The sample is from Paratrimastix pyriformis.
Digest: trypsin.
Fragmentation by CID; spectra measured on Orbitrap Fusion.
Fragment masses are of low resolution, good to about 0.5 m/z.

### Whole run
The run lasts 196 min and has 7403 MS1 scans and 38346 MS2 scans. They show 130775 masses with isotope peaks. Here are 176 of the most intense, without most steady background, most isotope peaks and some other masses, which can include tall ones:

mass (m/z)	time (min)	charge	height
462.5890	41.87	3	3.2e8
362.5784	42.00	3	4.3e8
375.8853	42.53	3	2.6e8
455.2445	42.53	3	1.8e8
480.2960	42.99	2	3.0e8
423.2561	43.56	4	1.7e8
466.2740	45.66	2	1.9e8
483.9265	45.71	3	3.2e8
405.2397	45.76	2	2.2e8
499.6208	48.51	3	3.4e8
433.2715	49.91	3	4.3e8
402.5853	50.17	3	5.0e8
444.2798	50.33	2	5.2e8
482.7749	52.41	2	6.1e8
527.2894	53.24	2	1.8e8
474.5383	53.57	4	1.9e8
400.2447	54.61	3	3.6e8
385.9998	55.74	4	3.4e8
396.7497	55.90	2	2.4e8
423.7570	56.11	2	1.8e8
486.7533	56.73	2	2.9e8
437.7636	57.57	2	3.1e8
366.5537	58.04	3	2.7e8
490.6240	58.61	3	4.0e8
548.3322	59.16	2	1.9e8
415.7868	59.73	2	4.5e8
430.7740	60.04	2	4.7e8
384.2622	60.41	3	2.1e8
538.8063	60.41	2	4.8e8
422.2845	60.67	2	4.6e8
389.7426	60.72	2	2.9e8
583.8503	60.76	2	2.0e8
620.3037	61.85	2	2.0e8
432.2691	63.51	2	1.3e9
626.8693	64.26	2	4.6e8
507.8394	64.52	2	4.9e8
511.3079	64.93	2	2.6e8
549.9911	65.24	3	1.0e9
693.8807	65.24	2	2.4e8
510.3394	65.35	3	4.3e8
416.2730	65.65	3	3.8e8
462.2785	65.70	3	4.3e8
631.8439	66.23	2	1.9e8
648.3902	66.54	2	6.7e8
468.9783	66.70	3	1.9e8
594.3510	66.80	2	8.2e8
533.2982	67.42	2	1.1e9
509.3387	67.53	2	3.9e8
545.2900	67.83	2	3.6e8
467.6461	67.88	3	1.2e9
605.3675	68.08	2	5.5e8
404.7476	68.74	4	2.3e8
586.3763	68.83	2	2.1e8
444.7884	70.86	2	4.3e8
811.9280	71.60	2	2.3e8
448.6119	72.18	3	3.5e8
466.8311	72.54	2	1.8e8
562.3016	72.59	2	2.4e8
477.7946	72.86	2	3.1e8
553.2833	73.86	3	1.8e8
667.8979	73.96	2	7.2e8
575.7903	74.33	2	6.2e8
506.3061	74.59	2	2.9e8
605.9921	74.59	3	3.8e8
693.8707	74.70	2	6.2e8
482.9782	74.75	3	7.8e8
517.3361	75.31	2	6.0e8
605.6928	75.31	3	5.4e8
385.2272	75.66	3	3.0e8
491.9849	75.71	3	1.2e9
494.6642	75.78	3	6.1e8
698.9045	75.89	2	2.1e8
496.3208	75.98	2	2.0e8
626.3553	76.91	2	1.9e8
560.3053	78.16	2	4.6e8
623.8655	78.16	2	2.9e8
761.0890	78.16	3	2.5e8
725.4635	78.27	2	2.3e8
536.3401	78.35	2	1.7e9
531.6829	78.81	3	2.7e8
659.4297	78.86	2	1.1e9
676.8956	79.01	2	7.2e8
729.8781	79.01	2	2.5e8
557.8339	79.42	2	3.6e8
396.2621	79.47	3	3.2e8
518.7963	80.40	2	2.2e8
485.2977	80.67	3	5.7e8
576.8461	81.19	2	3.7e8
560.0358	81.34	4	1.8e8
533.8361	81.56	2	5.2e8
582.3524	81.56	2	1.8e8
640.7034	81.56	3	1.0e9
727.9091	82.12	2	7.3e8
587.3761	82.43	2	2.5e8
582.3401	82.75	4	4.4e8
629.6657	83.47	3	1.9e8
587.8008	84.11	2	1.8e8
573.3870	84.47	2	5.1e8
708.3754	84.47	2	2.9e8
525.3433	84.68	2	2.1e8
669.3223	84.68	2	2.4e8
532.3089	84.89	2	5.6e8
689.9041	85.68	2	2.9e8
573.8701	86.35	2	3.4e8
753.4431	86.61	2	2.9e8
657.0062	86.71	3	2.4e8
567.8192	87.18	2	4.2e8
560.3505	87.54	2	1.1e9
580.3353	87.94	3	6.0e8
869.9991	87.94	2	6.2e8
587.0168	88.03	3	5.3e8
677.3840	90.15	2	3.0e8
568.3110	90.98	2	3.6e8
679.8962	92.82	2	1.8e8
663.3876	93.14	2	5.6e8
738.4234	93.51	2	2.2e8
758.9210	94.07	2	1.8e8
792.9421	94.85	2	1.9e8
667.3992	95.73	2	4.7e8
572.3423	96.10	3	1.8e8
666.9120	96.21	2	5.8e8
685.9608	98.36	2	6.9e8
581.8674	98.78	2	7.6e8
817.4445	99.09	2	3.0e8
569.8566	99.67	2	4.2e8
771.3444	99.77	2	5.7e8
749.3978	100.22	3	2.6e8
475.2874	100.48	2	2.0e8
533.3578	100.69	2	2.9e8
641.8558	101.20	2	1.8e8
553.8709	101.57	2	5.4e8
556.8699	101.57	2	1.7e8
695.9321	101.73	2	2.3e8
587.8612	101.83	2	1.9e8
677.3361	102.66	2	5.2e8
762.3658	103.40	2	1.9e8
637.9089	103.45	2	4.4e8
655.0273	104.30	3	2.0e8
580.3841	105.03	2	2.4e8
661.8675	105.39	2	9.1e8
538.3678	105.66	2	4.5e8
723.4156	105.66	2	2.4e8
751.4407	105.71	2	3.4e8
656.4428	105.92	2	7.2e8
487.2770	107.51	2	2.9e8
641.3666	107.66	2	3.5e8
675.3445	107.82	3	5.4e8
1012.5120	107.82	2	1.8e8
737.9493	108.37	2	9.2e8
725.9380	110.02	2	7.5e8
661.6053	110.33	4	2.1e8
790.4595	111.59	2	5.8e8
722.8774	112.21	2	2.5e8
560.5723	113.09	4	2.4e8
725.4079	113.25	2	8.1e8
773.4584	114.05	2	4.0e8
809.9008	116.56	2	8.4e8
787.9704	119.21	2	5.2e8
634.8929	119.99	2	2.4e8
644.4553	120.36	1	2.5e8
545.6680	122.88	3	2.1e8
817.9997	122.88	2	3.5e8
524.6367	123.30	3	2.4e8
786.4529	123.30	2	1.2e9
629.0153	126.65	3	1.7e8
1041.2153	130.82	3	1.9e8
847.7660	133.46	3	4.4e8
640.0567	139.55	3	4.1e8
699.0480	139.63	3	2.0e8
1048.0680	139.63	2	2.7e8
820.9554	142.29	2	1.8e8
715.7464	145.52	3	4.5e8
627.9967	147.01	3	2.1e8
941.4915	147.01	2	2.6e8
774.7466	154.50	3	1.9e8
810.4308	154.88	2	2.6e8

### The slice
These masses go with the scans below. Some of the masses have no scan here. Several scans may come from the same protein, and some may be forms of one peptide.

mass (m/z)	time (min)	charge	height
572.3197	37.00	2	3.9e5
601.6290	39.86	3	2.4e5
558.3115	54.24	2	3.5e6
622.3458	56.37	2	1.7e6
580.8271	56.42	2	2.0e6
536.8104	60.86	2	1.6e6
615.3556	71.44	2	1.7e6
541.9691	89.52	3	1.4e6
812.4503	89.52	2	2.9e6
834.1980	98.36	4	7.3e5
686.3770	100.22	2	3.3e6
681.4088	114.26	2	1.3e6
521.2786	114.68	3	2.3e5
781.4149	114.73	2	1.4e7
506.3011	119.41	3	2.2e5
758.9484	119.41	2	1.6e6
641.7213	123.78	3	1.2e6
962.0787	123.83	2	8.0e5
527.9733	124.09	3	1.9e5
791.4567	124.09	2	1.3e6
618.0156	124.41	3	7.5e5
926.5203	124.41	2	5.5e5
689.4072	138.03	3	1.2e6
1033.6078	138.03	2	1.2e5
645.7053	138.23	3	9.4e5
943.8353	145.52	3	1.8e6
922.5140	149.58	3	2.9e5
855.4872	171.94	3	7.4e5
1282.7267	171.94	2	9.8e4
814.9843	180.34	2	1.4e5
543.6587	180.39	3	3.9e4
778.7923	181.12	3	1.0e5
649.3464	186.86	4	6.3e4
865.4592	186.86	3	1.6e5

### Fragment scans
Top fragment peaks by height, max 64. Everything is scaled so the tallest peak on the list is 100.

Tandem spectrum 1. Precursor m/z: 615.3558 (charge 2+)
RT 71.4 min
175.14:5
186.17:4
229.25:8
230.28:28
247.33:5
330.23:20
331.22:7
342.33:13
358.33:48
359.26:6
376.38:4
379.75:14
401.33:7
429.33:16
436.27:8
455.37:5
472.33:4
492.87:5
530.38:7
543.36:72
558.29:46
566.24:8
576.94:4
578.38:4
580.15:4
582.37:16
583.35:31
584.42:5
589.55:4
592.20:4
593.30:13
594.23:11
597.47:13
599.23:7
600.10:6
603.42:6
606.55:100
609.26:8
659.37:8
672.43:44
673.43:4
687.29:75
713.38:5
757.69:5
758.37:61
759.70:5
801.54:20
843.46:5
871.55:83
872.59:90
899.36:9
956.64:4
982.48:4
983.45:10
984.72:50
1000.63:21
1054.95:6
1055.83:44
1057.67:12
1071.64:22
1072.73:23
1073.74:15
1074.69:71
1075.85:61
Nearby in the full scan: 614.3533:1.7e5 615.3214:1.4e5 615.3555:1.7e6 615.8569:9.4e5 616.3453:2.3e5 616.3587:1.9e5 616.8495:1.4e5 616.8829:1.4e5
Match: [+229.1629]-QAEEALLAR
Reliability: 99%
From: Myotubularin-related protein 2 (PAPYR_3456, A0ABQ8UMM0)
Matched peaks: y1 at 175.14, y4 at 472.33, y5 at 543.36, y6 at 672.43, y7 at 801.54, y8 at 872.59, b1 at 358.33, b2 at 429.33, b3 at 558.29, b4 at 687.29, b5 at 758.37, b6 at 871.55, b7 at 984.72, b8 at 1055.83, y2-NH3 at 229.25, y3-NH3 at 342.33, y4-NH3 at 455.37, a1 at 330.23, a3 at 530.38, a4 at 659.37, a6 at 843.46, a7 at 956.64, parent-H2O^2+ at 606.55, y6 isotope at 673.43

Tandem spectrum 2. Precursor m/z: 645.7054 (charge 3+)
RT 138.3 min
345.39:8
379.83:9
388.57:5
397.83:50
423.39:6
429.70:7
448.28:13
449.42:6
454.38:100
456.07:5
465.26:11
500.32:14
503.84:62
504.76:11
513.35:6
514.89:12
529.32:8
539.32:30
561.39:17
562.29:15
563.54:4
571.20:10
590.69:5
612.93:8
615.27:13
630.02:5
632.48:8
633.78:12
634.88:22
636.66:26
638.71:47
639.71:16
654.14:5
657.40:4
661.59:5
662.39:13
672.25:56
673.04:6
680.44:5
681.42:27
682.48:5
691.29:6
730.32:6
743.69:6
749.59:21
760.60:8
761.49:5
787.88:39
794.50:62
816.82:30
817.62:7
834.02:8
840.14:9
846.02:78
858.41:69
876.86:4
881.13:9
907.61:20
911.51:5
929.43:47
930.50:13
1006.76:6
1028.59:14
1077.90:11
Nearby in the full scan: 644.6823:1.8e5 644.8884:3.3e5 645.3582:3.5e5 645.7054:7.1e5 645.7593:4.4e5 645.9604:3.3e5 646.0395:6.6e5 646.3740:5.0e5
Match: [+229.1629]-VALPALLVAWGDSHTR
Reliability: 99%
From: Myotubularin-related protein 2 (PAPYR_3456, A0ABQ8UMM0)
Matched peaks: y4 at 500.32, y5 at 615.27, y6 at 672.25, y7 at 858.41, y7^2+ at 429.70, y8 at 929.43, y8^2+ at 465.26, y9 at 1028.59, y9^2+ at 514.89, y10^2+ at 571.20, b3 at 513.35, b5 at 681.42, b6 at 794.50, b6^2+ at 397.83, b7 at 907.61, b7^2+ at 454.38, b8 at 1006.76, b8^2+ at 503.84, b9^2+ at 539.32, b10^2+ at 632.48, b15^2+ at 881.13, b5 isotope at 682.48, y8 isotope at 930.50

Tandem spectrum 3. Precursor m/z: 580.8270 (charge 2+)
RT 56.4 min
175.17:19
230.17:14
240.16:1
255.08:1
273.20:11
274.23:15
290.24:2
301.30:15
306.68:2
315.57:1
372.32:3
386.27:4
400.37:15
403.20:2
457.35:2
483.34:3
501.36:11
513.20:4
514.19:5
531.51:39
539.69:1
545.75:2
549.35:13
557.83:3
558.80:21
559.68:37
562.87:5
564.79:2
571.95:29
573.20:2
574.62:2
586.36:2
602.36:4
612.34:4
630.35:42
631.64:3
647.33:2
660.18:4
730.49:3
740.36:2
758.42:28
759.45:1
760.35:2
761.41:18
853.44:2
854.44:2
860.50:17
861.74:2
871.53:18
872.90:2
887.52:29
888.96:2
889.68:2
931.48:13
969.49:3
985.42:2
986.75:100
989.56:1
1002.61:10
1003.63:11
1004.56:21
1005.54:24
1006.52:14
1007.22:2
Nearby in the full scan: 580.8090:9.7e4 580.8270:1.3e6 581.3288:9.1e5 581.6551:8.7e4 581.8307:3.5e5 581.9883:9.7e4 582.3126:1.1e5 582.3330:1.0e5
Match: [+229.1629]-AVTEQLDR
Reliability: 99%
From: Armadillo-type protein (PAPYR_1914, A0ABQ8URK1)
Matched peaks: y1 at 175.17, y2 at 290.24, y4 at 531.51, y6 at 761.41, y7 at 860.50, b1 at 301.30, b2 at 400.37, b3 at 501.36, b4 at 630.35, b5 at 758.42, b6 at 871.53, b7 at 986.75, y3-NH3 at 386.27, y4-H2O at 513.20, b3-H2O at 483.34, b4-H2O at 612.34, b7-NH3 at 969.49, a2 at 372.32, a4 at 602.36, a5 at 730.49, y2-NH3 or a1 at 273.20, parent-H2O^2+ at 571.95, b5 isotope at 759.45

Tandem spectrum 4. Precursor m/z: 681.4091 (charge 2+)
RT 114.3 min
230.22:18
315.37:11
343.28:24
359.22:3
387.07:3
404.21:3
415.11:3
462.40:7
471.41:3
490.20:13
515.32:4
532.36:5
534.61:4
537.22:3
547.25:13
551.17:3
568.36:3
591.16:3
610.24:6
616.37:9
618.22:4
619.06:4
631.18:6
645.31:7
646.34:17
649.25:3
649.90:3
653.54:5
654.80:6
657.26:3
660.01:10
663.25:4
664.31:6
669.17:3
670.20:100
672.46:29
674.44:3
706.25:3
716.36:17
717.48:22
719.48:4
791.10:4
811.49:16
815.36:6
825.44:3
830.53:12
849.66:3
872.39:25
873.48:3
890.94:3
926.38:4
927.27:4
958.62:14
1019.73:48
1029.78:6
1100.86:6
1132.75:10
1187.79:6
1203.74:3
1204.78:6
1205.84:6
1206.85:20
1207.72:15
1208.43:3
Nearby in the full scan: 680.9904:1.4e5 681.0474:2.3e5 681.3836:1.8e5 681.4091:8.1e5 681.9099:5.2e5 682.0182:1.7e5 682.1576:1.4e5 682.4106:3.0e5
Match: [+229.1629]-LFGVALQAASR
Reliability: 99%
From: Myotubularin-related protein 2 (PAPYR_3456, A0ABQ8UMM0)
Matched peaks: y4 at 404.21, y5 at 532.36, y6 at 645.31, y7 at 716.36, y8 at 815.36, y9 at 872.39, y10 at 1019.73, b1 at 343.28, b2 at 490.20, b3 at 547.25, b4 at 646.34, b5 at 717.48, b6 at 830.53, b7 at 958.62, b8 at 1029.78, b10 at 1187.79, y5-NH3 at 515.32, a1 at 315.37, a2 at 462.40, parent-H2O^2+ at 672.46, y9 isotope at 873.48

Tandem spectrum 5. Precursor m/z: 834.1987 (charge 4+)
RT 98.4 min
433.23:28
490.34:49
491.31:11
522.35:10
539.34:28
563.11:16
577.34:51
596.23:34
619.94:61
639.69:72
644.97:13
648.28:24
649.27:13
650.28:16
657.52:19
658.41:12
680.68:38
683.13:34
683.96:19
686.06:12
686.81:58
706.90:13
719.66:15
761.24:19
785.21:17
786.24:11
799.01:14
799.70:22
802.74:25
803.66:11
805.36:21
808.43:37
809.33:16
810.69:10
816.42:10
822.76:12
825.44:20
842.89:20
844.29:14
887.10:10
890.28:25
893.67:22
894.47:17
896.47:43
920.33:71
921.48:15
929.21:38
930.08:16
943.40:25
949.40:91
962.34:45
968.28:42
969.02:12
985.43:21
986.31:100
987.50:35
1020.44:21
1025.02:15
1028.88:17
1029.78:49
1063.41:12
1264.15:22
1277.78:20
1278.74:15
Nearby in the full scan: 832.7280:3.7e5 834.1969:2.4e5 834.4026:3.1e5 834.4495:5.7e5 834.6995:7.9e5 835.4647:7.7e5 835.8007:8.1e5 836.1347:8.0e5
Match: [+229.1629]-EQLGAALC[+57.0215]SEALVARLFPVGTNHQDLHR selected as M+2
Reliability: 50%
From: Myotubularin-related protein 2 (PAPYR_3456, A0ABQ8UMM0), if the peptide is right
Matched peaks: y6 at 805.36, y8 at 1020.44, y9^2+ at 539.34, y26^3+ at 949.40, b4 at 657.52, b22^2+ at 1264.15, y4-H2O at 522.35, y5-H2O at 650.28

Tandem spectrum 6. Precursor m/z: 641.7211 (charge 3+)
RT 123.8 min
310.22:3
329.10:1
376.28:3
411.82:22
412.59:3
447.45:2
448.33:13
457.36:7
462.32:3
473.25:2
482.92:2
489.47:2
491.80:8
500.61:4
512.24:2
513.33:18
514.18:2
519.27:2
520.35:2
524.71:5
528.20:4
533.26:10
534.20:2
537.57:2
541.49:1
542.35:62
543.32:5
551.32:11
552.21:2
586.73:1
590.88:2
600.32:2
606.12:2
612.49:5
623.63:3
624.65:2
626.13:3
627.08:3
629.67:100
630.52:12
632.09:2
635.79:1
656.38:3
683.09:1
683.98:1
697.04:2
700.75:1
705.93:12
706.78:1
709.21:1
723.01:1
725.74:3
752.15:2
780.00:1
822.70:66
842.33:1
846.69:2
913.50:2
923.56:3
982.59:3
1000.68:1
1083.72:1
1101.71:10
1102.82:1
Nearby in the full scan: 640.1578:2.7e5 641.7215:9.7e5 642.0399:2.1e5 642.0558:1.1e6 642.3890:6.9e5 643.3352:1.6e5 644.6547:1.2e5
Match: [+229.1629]-VLTTPTASTPLVPLAGR
Reliability: 99%
From: Pre-rRNA-processing protein TSR1 (PAPYR_7241, A0ABQ8UDH2)
Matched peaks: y5 at 513.33, y6 at 612.49, y8 at 822.70, y8^2+ at 411.82, y9 at 923.56, y9^2+ at 462.32, b7 at 913.50, b9 at 1101.71, b9^2+ at 551.32, b11^2+ at 656.38, b12^2+ at 705.93, b8-H2O at 982.59, b8-H2O^2+ at 491.80, b9-H2O^2+ at 542.35, b10-H2O^2+ at 590.88, y5 isotope at 514.18, b9 isotope at 1102.82

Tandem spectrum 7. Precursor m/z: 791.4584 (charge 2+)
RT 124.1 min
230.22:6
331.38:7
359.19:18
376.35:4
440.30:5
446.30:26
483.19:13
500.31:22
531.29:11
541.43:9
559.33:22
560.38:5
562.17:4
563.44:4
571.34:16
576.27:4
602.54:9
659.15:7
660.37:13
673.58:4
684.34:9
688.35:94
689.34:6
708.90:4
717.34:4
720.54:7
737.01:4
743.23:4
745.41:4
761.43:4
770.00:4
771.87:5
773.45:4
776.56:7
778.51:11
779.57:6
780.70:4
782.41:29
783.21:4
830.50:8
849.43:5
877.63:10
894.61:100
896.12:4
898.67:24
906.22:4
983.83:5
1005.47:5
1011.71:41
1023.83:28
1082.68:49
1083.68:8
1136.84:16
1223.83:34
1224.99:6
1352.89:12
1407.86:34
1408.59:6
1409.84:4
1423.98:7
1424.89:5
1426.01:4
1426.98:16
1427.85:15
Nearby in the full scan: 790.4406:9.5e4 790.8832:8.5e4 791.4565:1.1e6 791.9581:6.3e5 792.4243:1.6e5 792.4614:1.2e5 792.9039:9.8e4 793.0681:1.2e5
Match: [+229.1629]-ESIEPLLAPLDR
Reliability: 99%
From: Myotubularin-related protein 2 (PAPYR_3456, A0ABQ8UMM0)
Matched peaks: y4 at 500.31, y5 at 571.34, y6 at 684.34, y8 at 894.61, y9 at 1023.83, y10 at 1136.84, y11 at 1223.83, b1 at 359.19, b2 at 446.30, b3 at 559.33, b4 at 688.35, b6 at 898.67, b7 at 1011.71, b8 at 1082.68, b11 at 1407.86, y4-NH3 at 483.19, y8-NH3 at 877.63, b3-H2O at 541.43, a1 at 331.38, a3 at 531.29, a4 at 660.37, parent-H2O^2+ at 782.41, b3 isotope at 560.38, b4 isotope at 689.34, b8 isotope at 1083.68, y11 isotope at 1224.99

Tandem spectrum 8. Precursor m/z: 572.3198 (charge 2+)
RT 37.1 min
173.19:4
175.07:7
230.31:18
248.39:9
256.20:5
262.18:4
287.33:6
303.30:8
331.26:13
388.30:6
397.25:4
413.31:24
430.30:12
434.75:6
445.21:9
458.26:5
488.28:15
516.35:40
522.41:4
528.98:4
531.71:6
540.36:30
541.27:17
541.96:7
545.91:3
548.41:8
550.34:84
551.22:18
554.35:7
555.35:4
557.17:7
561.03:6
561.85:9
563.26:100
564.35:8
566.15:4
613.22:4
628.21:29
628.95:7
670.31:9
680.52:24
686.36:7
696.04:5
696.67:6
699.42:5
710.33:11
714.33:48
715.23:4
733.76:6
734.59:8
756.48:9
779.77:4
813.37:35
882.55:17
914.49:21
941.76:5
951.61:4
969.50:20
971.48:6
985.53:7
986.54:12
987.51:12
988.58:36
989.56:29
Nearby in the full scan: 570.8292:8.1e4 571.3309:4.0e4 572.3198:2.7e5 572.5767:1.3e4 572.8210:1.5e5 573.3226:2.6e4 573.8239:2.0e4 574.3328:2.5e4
Match: [+229.1629]-TGGAPTPASR
Reliability: 99%
From: Pre-rRNA-processing protein TSR1 (PAPYR_7241, A0ABQ8UDH2)
Matched peaks: y1 at 175.07, y2 at 262.18, y4 at 430.30, y6 at 628.21, y7 at 699.42, y8 at 756.48, y9 at 813.37, b1 at 331.26, b2 at 388.30, b3 at 445.21, b4 at 516.35, b5 at 613.22, b6 at 714.33, b8 at 882.55, b9 at 969.50, y4-NH3 at 413.31, b9-H2O at 951.61, a1 at 303.30, a4 at 488.28, a6 at 686.36, parent-H2O^2+ at 563.26, b6 isotope at 715.23

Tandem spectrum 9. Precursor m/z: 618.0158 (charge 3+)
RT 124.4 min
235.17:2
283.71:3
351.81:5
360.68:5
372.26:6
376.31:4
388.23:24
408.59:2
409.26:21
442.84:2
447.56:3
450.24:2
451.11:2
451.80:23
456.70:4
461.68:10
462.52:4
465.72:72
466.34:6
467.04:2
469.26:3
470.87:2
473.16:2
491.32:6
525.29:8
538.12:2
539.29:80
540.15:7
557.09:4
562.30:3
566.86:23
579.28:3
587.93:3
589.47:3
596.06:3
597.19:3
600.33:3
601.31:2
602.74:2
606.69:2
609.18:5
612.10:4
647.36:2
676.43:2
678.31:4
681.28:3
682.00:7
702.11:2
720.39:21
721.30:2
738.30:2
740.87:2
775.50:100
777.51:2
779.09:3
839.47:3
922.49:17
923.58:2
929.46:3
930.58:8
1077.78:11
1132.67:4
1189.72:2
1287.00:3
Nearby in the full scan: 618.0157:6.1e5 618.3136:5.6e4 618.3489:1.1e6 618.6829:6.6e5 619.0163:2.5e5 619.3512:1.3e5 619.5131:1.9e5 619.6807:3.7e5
Match: [+229.1629]-AAPPPGPLFPVEQFR
Reliability: 99%
From: Armadillo-type protein (PAPYR_1914, A0ABQ8URK1)
Matched peaks: y3 at 450.24, y4 at 579.28, y5 at 678.31, y6 at 775.50, y6^2+ at 388.23, y7 at 922.49, y7^2+ at 461.68, y9 at 1132.67, y9^2+ at 566.86, y10 at 1189.72, b2 at 372.26, b3 at 469.26, b6 at 720.39, b7^2+ at 409.26, b8 at 930.58, b8^2+ at 465.72, b9 at 1077.78, b9^2+ at 539.29, b10^2+ at 587.93, b14^2+ at 839.47, y4-NH3 at 562.30, b6 isotope at 721.30, y7 isotope at 923.58

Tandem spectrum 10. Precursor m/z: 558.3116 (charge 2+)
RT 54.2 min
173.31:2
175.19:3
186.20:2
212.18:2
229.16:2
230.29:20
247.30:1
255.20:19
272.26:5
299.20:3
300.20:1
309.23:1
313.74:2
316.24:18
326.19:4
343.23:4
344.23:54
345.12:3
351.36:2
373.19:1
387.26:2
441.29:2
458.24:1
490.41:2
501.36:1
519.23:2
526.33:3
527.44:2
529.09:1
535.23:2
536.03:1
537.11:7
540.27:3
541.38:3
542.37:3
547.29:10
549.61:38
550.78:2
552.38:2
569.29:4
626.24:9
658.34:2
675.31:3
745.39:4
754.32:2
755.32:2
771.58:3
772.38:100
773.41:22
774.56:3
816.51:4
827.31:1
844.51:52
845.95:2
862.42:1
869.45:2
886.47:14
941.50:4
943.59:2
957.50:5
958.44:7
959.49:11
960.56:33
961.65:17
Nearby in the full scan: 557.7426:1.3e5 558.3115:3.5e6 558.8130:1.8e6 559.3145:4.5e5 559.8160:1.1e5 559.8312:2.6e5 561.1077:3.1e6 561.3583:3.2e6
Match: [+229.1629]-NPQGFAPR
Reliability: 99%
From: Pre-rRNA-processing protein TSR1 (PAPYR_7241, A0ABQ8UDH2)
Matched peaks: y1 at 175.19, y2 at 272.26, y3 at 343.23, y5 at 547.29, y6 at 675.31, y7 at 772.38, b1 at 344.23, b3 at 569.29, b4 at 626.24, b6 at 844.51, b7 at 941.50, y2-NH3 at 255.20, y3-NH3 at 326.19, a1 at 316.24, a5 at 745.39, a6 at 816.51, parent-H2O^2+ at 549.61

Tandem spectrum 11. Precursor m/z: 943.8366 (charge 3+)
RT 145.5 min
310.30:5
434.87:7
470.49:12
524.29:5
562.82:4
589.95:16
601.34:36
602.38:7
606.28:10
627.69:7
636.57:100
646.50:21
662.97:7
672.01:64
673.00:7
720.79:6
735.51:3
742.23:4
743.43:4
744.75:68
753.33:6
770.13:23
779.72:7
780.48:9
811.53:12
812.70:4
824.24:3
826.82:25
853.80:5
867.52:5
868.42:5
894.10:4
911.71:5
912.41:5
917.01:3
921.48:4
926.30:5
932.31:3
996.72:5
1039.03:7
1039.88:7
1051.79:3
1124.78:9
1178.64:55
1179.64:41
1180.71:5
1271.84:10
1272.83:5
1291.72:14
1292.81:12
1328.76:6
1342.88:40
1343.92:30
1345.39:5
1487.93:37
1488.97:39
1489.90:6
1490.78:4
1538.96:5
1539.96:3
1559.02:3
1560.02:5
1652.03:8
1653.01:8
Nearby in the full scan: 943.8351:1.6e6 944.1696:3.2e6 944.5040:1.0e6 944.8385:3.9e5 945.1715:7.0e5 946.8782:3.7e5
Match: [+229.1629]-ATAQPLGAGQFAPVLPEQAFGC[+57.0215]LTR
Reliability: 99%
From: Armadillo-type protein (PAPYR_1914, A0ABQ8URK1)
Matched peaks: y5 at 606.28, y6 at 753.33, y10 at 1178.64, y10^2+ at 589.95, y11 at 1291.72, y11^2+ at 646.50, y13 at 1487.93, y13^2+ at 744.75, y14 at 1559.02, y15^2+ at 853.80, b4 at 601.34, b6 at 811.53, b8^2+ at 470.49, b9 at 996.72, b10 at 1124.78, b11 at 1271.84, b11^2+ at 636.57, b12 at 1342.88, b12^2+ at 672.01, b14 at 1538.96, b14^2+ at 770.13, b15 at 1652.03, b15^2+ at 826.82, b12-H2O^2+ at 662.97, b4 isotope at 602.38, b6 isotope at 812.70, y10 isotope at 1179.64, b11 isotope at 1272.83, y11 isotope at 1292.81, b12 isotope at 1343.92, y13 isotope at 1488.97, b14 isotope at 1539.96, b15 isotope at 1653.01

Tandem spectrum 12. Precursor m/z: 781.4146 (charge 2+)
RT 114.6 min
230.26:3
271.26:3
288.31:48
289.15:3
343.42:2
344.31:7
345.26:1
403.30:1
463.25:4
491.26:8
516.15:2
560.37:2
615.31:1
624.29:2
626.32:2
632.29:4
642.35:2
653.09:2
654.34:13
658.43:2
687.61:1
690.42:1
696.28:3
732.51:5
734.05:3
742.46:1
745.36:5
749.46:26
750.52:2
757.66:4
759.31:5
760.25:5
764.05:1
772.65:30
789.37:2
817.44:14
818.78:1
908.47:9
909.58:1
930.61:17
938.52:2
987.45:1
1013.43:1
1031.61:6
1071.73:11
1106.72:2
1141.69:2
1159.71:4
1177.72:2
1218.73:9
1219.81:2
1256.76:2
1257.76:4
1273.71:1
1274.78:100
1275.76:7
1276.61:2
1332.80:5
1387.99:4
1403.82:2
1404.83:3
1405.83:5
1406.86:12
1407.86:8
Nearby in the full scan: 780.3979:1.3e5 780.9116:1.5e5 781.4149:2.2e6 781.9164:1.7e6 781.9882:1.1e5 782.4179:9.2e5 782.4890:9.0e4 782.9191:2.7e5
Match: [+229.1629]-NFYYLTQDLR
Reliability: 99%
From: Mago nashi-like protein (PAPYR_3505, A0ABQ8UQ87)
Matched peaks: y2 at 288.31, y3 at 403.30, y5 at 632.29, y6 at 745.36, y7 at 908.47, y8 at 1071.73, y9 at 1218.73, b1 at 344.31, b2 at 491.26, b3 at 654.34, b4 at 817.44, b5 at 930.61, b6 at 1031.61, b7 at 1159.71, b8 at 1274.78, b9 at 1387.99, y2-NH3 at 271.26, b8-H2O at 1256.76, b8-NH3 at 1257.76, a2 at 463.25, a3 at 626.32, a4 at 789.37, parent-H2O^2+ at 772.65, y7 isotope at 909.58, y9 isotope at 1219.81, b8 isotope at 1275.76

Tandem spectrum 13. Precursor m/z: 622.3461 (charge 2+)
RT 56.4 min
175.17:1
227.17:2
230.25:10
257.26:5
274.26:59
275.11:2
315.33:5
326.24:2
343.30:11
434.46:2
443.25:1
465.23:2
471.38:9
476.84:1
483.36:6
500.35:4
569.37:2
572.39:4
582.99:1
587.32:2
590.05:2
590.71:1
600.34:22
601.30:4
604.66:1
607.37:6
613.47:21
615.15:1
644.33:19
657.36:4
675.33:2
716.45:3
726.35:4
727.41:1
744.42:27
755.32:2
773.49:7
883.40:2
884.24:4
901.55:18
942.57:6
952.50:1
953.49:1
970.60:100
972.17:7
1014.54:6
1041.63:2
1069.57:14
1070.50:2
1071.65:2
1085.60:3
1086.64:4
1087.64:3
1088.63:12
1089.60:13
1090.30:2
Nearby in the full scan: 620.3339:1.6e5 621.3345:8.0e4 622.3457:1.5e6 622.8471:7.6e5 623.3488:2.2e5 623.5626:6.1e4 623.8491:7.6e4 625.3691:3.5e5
Match: [+229.1629]-LQEGSPEVR
Reliability: 99%
From: Myotubularin-related protein 2 (PAPYR_3456, A0ABQ8UMM0)
Matched peaks: y2 at 274.26, y4 at 500.35, y5 at 587.32, y6 at 644.33, y7 at 773.49, y8 at 901.55, b1 at 343.30, b2 at 471.38, b3 at 600.34, b4 at 657.36, b5 at 744.42, b7 at 970.60, b8 at 1069.57, y2-NH3 at 257.26, y4-NH3 at 483.36, b5-H2O at 726.35, a1 at 315.33, a3 at 572.39, a5 at 716.45, a7 at 942.57, parent-H2O^2+ at 613.47, b3 isotope at 601.30, b8 isotope at 1070.50

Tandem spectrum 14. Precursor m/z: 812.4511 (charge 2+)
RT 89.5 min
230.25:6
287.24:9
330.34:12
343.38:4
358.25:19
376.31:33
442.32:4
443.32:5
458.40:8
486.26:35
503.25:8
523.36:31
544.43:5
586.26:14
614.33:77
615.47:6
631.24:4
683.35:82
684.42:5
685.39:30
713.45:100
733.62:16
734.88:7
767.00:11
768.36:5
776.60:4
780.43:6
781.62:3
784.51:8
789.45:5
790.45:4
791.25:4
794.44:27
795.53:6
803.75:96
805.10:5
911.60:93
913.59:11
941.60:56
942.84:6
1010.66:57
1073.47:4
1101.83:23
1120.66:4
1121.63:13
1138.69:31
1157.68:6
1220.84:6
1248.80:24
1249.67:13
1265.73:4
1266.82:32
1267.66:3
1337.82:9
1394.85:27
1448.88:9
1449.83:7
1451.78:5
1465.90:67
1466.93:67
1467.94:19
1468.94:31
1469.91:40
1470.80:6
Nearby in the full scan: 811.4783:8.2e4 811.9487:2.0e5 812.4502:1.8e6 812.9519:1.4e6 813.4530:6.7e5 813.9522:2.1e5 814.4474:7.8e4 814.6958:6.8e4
Match: [+229.1629]-GAQQVVEC[+57.0215]FK[+229.1629]
Reliability: 99%
From: Get3/AsnA (PAPYR_7990, A0ABQ8UBM9)
Matched peaks: y1 at 376.31, y2 at 523.36, y3 at 683.35, y5 at 911.60, y6 at 1010.66, y7 at 1138.69, y8 at 1266.82, y9 at 1337.82, b1 at 287.24, b2 at 358.25, b3 at 486.26, b4 at 614.33, b5 at 713.45, b7 at 941.60, b8 at 1101.83, y7-H2O at 1120.66, y7-NH3 at 1121.63, a2 at 330.34, a3 at 458.40, a4 at 586.26, a5 at 685.39, a6 at 784.51, a7 at 913.59, b6-H2O or y4-H2O at 794.44, b9 or y8-H2O at 1248.80, parent-H2O^2+ at 803.75, b4 isotope at 615.47, y3 isotope at 684.42, y8 isotope at 1267.66

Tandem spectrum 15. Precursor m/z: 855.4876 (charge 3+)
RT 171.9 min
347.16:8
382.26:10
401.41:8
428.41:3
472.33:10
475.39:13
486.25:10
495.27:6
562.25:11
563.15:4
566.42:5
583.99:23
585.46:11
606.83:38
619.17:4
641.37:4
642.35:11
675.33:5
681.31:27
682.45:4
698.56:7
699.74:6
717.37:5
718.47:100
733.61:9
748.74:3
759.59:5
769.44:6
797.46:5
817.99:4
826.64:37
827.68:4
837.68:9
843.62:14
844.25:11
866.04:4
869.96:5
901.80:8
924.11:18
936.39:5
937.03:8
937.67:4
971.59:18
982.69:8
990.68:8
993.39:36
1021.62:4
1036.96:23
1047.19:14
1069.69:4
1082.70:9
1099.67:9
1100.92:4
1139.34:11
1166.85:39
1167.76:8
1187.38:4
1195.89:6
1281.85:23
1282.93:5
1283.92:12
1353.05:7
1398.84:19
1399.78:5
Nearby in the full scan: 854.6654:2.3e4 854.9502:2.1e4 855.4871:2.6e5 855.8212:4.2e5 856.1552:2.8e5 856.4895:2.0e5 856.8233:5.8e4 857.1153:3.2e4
Match: [+229.1629]-AC[+57.0215]TGVPGVQLADPSGVGALIAILR
Reliability: 99%
From: Armadillo-type protein (PAPYR_1914, A0ABQ8URK1)
Matched peaks: y3 at 401.41, y4 at 472.33, y5 at 585.46, y6 at 698.56, y8 at 826.64, y10 at 982.69, y11 at 1069.69, y12 at 1166.85, y12^2+ at 583.99, y13 at 1281.85, y13^2+ at 641.37, y15^2+ at 733.61, y19^2+ at 924.11, b3 at 562.25, b5 at 718.47, b8 at 971.59, b9 at 1099.67, b10^2+ at 606.83, b11 at 1283.92, b12 at 1398.84, b16^2+ at 869.96, b19^2+ at 990.68, b20^2+ at 1047.19, b22^2+ at 1139.34, y21-H2O^2+ at 993.39, b21^2+ or b9-NH3 at 1082.70, b3 isotope at 563.15, y8 isotope at 827.68, y12 isotope at 1167.76, y13 isotope at 1282.93, b12 isotope at 1399.78

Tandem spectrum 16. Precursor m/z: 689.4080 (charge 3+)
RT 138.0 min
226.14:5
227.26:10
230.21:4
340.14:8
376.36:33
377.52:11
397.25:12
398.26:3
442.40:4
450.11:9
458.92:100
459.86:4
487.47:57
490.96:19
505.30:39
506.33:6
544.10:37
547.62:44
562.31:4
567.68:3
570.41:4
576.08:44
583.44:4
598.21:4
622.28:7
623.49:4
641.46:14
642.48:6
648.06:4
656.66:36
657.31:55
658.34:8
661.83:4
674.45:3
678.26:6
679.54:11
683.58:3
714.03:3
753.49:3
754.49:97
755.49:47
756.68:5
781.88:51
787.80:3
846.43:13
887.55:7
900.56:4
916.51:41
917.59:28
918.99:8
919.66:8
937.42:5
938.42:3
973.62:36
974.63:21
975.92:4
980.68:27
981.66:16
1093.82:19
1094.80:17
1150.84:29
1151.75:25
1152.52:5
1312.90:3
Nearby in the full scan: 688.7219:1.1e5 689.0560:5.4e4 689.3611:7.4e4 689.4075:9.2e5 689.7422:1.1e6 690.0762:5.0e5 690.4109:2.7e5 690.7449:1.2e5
Match: [+229.1629]-LVGAALPELGPQWEK[+229.1629]
Reliability: 99%
From: Myotubularin-related protein 2 (PAPYR_3456, A0ABQ8UMM0)
Matched peaks: y1 at 376.36, y2 at 505.30, y5 at 916.51, y5^2+ at 458.92, y6 at 973.62, y7^2+ at 544.10, y9 at 1312.90, y9^2+ at 657.31, b2 at 442.40, b4 at 570.41, b5 at 641.46, b6 at 754.49, b8 at 980.68, b8^2+ at 490.96, b9 at 1093.82, b9^2+ at 547.62, b10 at 1150.84, b10^2+ at 576.08, b13^2+ at 781.88, b14^2+ at 846.43, y3-NH3 at 674.45, y9-H2O^2+ at 648.06, b12-H2O^2+ at 679.54, y6^2+ or y2-H2O at 487.47, parent-H2O^3+ at 683.58, y1 isotope at 377.52, y2 isotope at 506.33, b5 isotope at 642.48, b6 isotope at 755.49, y5 isotope at 917.59, y6 isotope at 974.63, b8 isotope at 981.66, b10 isotope at 1151.75

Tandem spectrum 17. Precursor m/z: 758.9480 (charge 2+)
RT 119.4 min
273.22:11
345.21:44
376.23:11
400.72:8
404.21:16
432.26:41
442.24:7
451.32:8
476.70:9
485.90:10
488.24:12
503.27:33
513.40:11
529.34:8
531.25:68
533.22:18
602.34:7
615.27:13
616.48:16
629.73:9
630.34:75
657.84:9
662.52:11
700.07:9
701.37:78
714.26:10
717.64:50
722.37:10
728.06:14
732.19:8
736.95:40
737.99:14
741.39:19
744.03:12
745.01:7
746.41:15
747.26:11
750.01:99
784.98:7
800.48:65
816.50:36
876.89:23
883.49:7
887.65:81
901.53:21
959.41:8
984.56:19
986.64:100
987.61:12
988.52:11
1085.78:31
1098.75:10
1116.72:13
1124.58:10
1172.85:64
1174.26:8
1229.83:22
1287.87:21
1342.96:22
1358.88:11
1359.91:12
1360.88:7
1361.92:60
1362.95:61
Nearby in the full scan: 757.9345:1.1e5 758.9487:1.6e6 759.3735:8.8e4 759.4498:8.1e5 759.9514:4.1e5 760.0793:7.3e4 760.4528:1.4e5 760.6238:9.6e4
Match: [+229.1629]-DSVVAVTSQLLR
Reliability: 99%
From: Myotubularin-related protein 2 (PAPYR_3456, A0ABQ8UMM0)
Matched peaks: y4 at 529.34, y5 at 616.48, y6 at 717.64, y7 at 816.50, y8 at 887.65, y9 at 986.64, y10 at 1085.78, y11 at 1172.85, b1 at 345.21, b2 at 432.26, b3 at 531.25, b4 at 630.34, b5 at 701.37, b6 at 800.48, b7 at 901.53, b9 at 1116.72, b10 at 1229.83, b11 at 1342.96, b3-H2O at 513.40, b7-H2O at 883.49, b9-H2O at 1098.75, a2 at 404.21, a3 at 503.27, a4 at 602.34, parent-H2O^2+ at 750.01, y9 isotope at 987.61

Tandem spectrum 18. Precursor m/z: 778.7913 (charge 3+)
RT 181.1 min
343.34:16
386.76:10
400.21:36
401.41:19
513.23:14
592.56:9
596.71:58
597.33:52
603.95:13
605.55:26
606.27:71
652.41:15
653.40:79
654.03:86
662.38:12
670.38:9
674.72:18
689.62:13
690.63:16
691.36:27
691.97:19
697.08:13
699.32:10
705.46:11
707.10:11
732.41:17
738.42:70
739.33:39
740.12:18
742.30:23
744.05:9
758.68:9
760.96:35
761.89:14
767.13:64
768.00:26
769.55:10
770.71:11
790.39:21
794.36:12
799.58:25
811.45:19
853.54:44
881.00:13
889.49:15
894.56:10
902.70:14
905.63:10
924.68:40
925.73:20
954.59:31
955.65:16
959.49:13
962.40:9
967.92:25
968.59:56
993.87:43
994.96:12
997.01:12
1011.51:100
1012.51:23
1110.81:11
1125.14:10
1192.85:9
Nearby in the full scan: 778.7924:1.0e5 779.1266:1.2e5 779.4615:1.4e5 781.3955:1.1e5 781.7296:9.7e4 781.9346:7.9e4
Match: [+229.1629]-LLELLLGQTLGTDPQLGPAR
Reliability: 90%
From: Uncharacterized protein (PAPYR_2395, A0ABQ8UUC2)
Matched peaks: y4 at 400.21, y5 at 513.23, y7 at 738.42, y8 at 853.54, y9 at 954.59, y10 at 1011.51, b6 at 924.68, b10^2+ at 662.38, b10-H2O^2+ at 653.40, b15-H2O^2+ at 902.70, b1 or y3 at 343.34, y19^2+ or b17^2+ at 997.01, y7 isotope at 739.33, b6 isotope at 925.73, y9 isotope at 955.65, y10 isotope at 1012.51

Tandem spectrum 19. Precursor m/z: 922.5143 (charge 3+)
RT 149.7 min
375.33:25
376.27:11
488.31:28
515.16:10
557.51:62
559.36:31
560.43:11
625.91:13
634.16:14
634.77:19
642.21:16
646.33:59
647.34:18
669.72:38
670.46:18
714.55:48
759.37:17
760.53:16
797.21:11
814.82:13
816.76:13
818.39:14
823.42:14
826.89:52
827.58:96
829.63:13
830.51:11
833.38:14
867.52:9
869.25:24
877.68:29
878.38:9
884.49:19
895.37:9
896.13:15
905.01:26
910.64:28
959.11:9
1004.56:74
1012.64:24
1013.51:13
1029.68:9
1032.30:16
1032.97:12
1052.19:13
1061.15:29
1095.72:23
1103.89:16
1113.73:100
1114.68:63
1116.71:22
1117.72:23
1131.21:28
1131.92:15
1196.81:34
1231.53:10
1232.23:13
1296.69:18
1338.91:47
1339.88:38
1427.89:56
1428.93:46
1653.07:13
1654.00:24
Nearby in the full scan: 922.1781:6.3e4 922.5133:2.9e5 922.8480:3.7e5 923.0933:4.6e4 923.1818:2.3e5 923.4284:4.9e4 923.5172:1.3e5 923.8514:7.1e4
Match: [+229.1629]-AVLELEQTPGAPTLSAQALSALAER
Reliability: 99%
From: Ras-related GTP-binding protein D (PAPYR_67, A0ABQ8UUS5)
Matched peaks: y3 at 375.33, y4 at 488.31, y5 at 559.36, y6 at 646.33, y7 at 759.37, y8 at 830.51, y10 at 1029.68, y11 at 1116.71, y14 at 1427.89, y14^2+ at 714.55, y17 at 1653.07, y17^2+ at 826.89, y18^2+ at 877.68, b6 at 884.49, b7 at 1012.64, b8 at 1113.73, b8^2+ at 557.51, b11 at 1338.91, b15^2+ at 869.25, b14-H2O^2+ at 816.76, y5 isotope at 560.43, y6 isotope at 647.34, b7 isotope at 1013.51, b8 isotope at 1114.68, b11 isotope at 1339.88, y14 isotope at 1428.93

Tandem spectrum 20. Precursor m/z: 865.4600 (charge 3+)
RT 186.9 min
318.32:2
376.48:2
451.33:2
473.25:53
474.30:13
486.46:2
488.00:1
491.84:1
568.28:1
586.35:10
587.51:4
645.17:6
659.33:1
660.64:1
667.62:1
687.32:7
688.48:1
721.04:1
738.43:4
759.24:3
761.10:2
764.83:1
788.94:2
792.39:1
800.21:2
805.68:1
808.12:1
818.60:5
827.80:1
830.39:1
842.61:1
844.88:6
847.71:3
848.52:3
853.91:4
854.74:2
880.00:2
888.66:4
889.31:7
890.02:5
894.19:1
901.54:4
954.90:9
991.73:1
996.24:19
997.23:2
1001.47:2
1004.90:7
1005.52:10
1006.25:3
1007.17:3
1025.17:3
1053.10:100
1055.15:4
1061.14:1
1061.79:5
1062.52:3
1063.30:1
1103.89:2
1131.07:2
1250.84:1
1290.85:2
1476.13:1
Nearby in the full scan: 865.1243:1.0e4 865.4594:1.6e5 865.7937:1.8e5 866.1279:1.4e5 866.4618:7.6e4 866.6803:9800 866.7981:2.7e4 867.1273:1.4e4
Match: [+229.1629]-LSETVAAAMDAWTEAMTLPK[+229.1629]
Reliability: 99%
From: Myotubularin-related protein 2 (PAPYR_3456, A0ABQ8UMM0)
Matched peaks: y2 at 473.25, y3 at 586.35, y4 at 687.32, y5 at 818.60, y13^2+ at 847.71, b5 at 759.24, b7 at 901.54, b11^2+ at 645.17, b12^2+ at 738.43, b16^2+ at 954.90, b17^2+ at 1004.90, b18^2+ at 1061.79, b17-H2O^2+ at 996.24, y2 isotope at 474.30, y3 isotope at 587.51, y4 isotope at 688.48

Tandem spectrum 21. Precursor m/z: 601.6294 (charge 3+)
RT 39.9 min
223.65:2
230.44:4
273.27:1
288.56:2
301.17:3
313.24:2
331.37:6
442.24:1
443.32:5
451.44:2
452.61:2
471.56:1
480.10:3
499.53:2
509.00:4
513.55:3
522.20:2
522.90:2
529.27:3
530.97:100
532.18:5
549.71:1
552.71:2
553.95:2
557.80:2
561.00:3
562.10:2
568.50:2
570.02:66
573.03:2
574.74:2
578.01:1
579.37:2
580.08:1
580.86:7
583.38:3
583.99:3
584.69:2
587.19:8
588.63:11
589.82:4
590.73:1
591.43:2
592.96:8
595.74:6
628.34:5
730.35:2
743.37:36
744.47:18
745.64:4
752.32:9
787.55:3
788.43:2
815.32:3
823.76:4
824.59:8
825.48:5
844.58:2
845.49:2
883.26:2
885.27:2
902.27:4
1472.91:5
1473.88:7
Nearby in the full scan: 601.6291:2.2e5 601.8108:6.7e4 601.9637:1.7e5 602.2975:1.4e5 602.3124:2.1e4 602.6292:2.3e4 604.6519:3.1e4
Match: [+229.1629]-APTEDTGPTEEDRR
Reliability: 99%
From: Pre-rRNA-processing protein TSR1 (PAPYR_7241, A0ABQ8UDH2)
Matched peaks: y2 at 331.37, y3^2+ at 223.65, y7 at 902.27, y8^2+ at 480.10, y9^2+ at 530.97, y10^2+ at 588.63, y13^2+ at 752.32, b1 at 301.17, b4 at 628.34, b5 at 743.37, b6 at 844.58, y10-H2O^2+ at 579.37, parent-H2O^3+ at 595.74, b5 isotope at 744.47

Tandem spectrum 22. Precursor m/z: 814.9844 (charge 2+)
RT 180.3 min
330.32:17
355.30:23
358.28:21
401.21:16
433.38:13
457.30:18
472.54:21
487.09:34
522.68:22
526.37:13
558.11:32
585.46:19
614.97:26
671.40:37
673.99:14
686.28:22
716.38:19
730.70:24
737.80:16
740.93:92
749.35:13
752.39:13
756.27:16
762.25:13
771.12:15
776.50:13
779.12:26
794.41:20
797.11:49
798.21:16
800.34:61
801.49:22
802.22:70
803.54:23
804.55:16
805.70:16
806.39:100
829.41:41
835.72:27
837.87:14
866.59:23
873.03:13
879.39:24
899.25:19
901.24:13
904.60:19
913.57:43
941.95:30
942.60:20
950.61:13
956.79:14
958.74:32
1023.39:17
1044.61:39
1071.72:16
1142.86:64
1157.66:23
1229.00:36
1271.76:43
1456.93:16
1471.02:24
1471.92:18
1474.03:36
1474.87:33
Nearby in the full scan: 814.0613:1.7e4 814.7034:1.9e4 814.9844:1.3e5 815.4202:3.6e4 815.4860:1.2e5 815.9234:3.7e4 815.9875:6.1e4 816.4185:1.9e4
Match: [+229.1629]-QEALELMLALLR
Reliability: 99%
From: Myotubularin-related protein 2 (PAPYR_3456, A0ABQ8UMM0)
Matched peaks: y3 at 401.21, y4 at 472.54, y5 at 585.46, y6 at 716.38, y7 at 829.41, y8 at 958.74, y9 at 1071.72, y10 at 1142.86, y11 at 1271.76, b1 at 358.28, b2 at 487.09, b3 at 558.11, b4 at 671.40, b5 at 800.34, b6 at 913.57, b7 at 1044.61, b8 at 1157.66, a1 at 330.32, parent-H2O^2+ at 806.39, b5 isotope at 801.49

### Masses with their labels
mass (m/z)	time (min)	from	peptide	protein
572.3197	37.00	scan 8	[+229.1629]-TGGAPTPASR	Pre-rRNA-processing protein TSR1 (A0ABQ8UDH2)
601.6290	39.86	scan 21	[+229.1629]-APTEDTGPTEEDRR	Pre-rRNA-processing protein TSR1 (A0ABQ8UDH2)
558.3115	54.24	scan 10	[+229.1629]-NPQGFAPR	Pre-rRNA-processing protein TSR1 (A0ABQ8UDH2)
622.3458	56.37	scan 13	[+229.1629]-LQEGSPEVR	Myotubularin-related protein 2 (A0ABQ8UMM0)
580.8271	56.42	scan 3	[+229.1629]-AVTEQLDR	Armadillo-type protein (A0ABQ8URK1)
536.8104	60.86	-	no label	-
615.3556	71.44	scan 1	[+229.1629]-QAEEALLAR	Myotubularin-related protein 2 (A0ABQ8UMM0)
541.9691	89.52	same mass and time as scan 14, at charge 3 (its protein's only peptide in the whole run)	[+229.1629]-GAQQVVEC[+57.0215]FK[+229.1629]	Get3/AsnA (A0ABQ8UBM9) (rests on one peptide)
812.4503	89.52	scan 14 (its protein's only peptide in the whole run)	[+229.1629]-GAQQVVEC[+57.0215]FK[+229.1629]	Get3/AsnA (A0ABQ8UBM9) (rests on one peptide)
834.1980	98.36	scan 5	[+229.1629]-EQLGAALC[+57.0215]SEALVARLFPVGTNHQDLHR selected as M+2 (only a guess)	Myotubularin-related protein 2 (A0ABQ8UMM0), if the peptide is right
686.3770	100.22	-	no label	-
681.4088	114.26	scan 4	[+229.1629]-LFGVALQAASR	Myotubularin-related protein 2 (A0ABQ8UMM0)
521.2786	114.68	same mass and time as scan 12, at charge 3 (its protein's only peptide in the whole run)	[+229.1629]-NFYYLTQDLR	Mago nashi-like protein (A0ABQ8UQ87) (rests on one peptide)
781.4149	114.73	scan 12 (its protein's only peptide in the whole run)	[+229.1629]-NFYYLTQDLR	Mago nashi-like protein (A0ABQ8UQ87) (rests on one peptide)
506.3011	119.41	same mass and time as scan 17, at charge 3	[+229.1629]-DSVVAVTSQLLR	Myotubularin-related protein 2 (A0ABQ8UMM0)
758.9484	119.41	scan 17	[+229.1629]-DSVVAVTSQLLR	Myotubularin-related protein 2 (A0ABQ8UMM0)
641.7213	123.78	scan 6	[+229.1629]-VLTTPTASTPLVPLAGR	Pre-rRNA-processing protein TSR1 (A0ABQ8UDH2)
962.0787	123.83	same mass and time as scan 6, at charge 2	[+229.1629]-VLTTPTASTPLVPLAGR	Pre-rRNA-processing protein TSR1 (A0ABQ8UDH2)
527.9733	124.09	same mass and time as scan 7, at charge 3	[+229.1629]-ESIEPLLAPLDR	Myotubularin-related protein 2 (A0ABQ8UMM0)
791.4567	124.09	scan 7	[+229.1629]-ESIEPLLAPLDR	Myotubularin-related protein 2 (A0ABQ8UMM0)
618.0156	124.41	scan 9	[+229.1629]-AAPPPGPLFPVEQFR	Armadillo-type protein (A0ABQ8URK1)
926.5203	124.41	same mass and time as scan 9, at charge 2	[+229.1629]-AAPPPGPLFPVEQFR	Armadillo-type protein (A0ABQ8URK1)
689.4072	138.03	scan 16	[+229.1629]-LVGAALPELGPQWEK[+229.1629]	Myotubularin-related protein 2 (A0ABQ8UMM0)
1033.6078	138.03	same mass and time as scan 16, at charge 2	[+229.1629]-LVGAALPELGPQWEK[+229.1629]	Myotubularin-related protein 2 (A0ABQ8UMM0)
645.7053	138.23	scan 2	[+229.1629]-VALPALLVAWGDSHTR	Myotubularin-related protein 2 (A0ABQ8UMM0)
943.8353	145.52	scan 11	[+229.1629]-ATAQPLGAGQFAPVLPEQAFGC[+57.0215]LTR	Armadillo-type protein (A0ABQ8URK1)
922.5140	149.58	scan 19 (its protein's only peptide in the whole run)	[+229.1629]-AVLELEQTPGAPTLSAQALSALAER	Ras-related GTP-binding protein D (A0ABQ8UUS5) (rests on one peptide)
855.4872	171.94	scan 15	[+229.1629]-AC[+57.0215]TGVPGVQLADPSGVGALIAILR	Armadillo-type protein (A0ABQ8URK1)
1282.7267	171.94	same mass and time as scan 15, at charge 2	[+229.1629]-AC[+57.0215]TGVPGVQLADPSGVGALIAILR	Armadillo-type protein (A0ABQ8URK1)
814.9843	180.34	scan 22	[+229.1629]-QEALELMLALLR	Myotubularin-related protein 2 (A0ABQ8UMM0)
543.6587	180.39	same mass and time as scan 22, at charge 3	[+229.1629]-QEALELMLALLR	Myotubularin-related protein 2 (A0ABQ8UMM0)
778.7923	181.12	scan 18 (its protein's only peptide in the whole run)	[+229.1629]-LLELLLGQTLGTDPQLGPAR	Uncharacterized protein (A0ABQ8UUC2) (rests on one peptide)
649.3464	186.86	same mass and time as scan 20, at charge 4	[+229.1629]-LSETVAAAMDAWTEAMTLPK[+229.1629]	Myotubularin-related protein 2 (A0ABQ8UMM0)
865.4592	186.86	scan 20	[+229.1629]-LSETVAAAMDAWTEAMTLPK[+229.1629]	Myotubularin-related protein 2 (A0ABQ8UMM0)

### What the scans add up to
- Scans 1, 2, 4, 7, 13, 16, 17, 20 and 22: 9 peptides of Myotubularin-related protein 2 (PAPYR_3456, A0ABQ8UMM0). These scans cover residues 1493-1504, 1658-1672, 1787-1798, 2158-2193, 2244-2252, 2559-2569, 2578-2589 and 2801-2809 of its 3342 residues. Scan 5 may belong here too.
- Scans 3, 9, 11 and 15: 4 peptides of Armadillo-type protein (PAPYR_1914, A0ABQ8URK1). These scans cover residues 18-25, 550-564, 753-777 and 808-831 of its 1205 residues.
- Scans 6, 8, 10 and 21: 4 peptides of Pre-rRNA-processing protein TSR1 (PAPYR_7241, A0ABQ8UDH2). These scans cover residues 192-205, 600-616 and 631-648 of its 648 residues.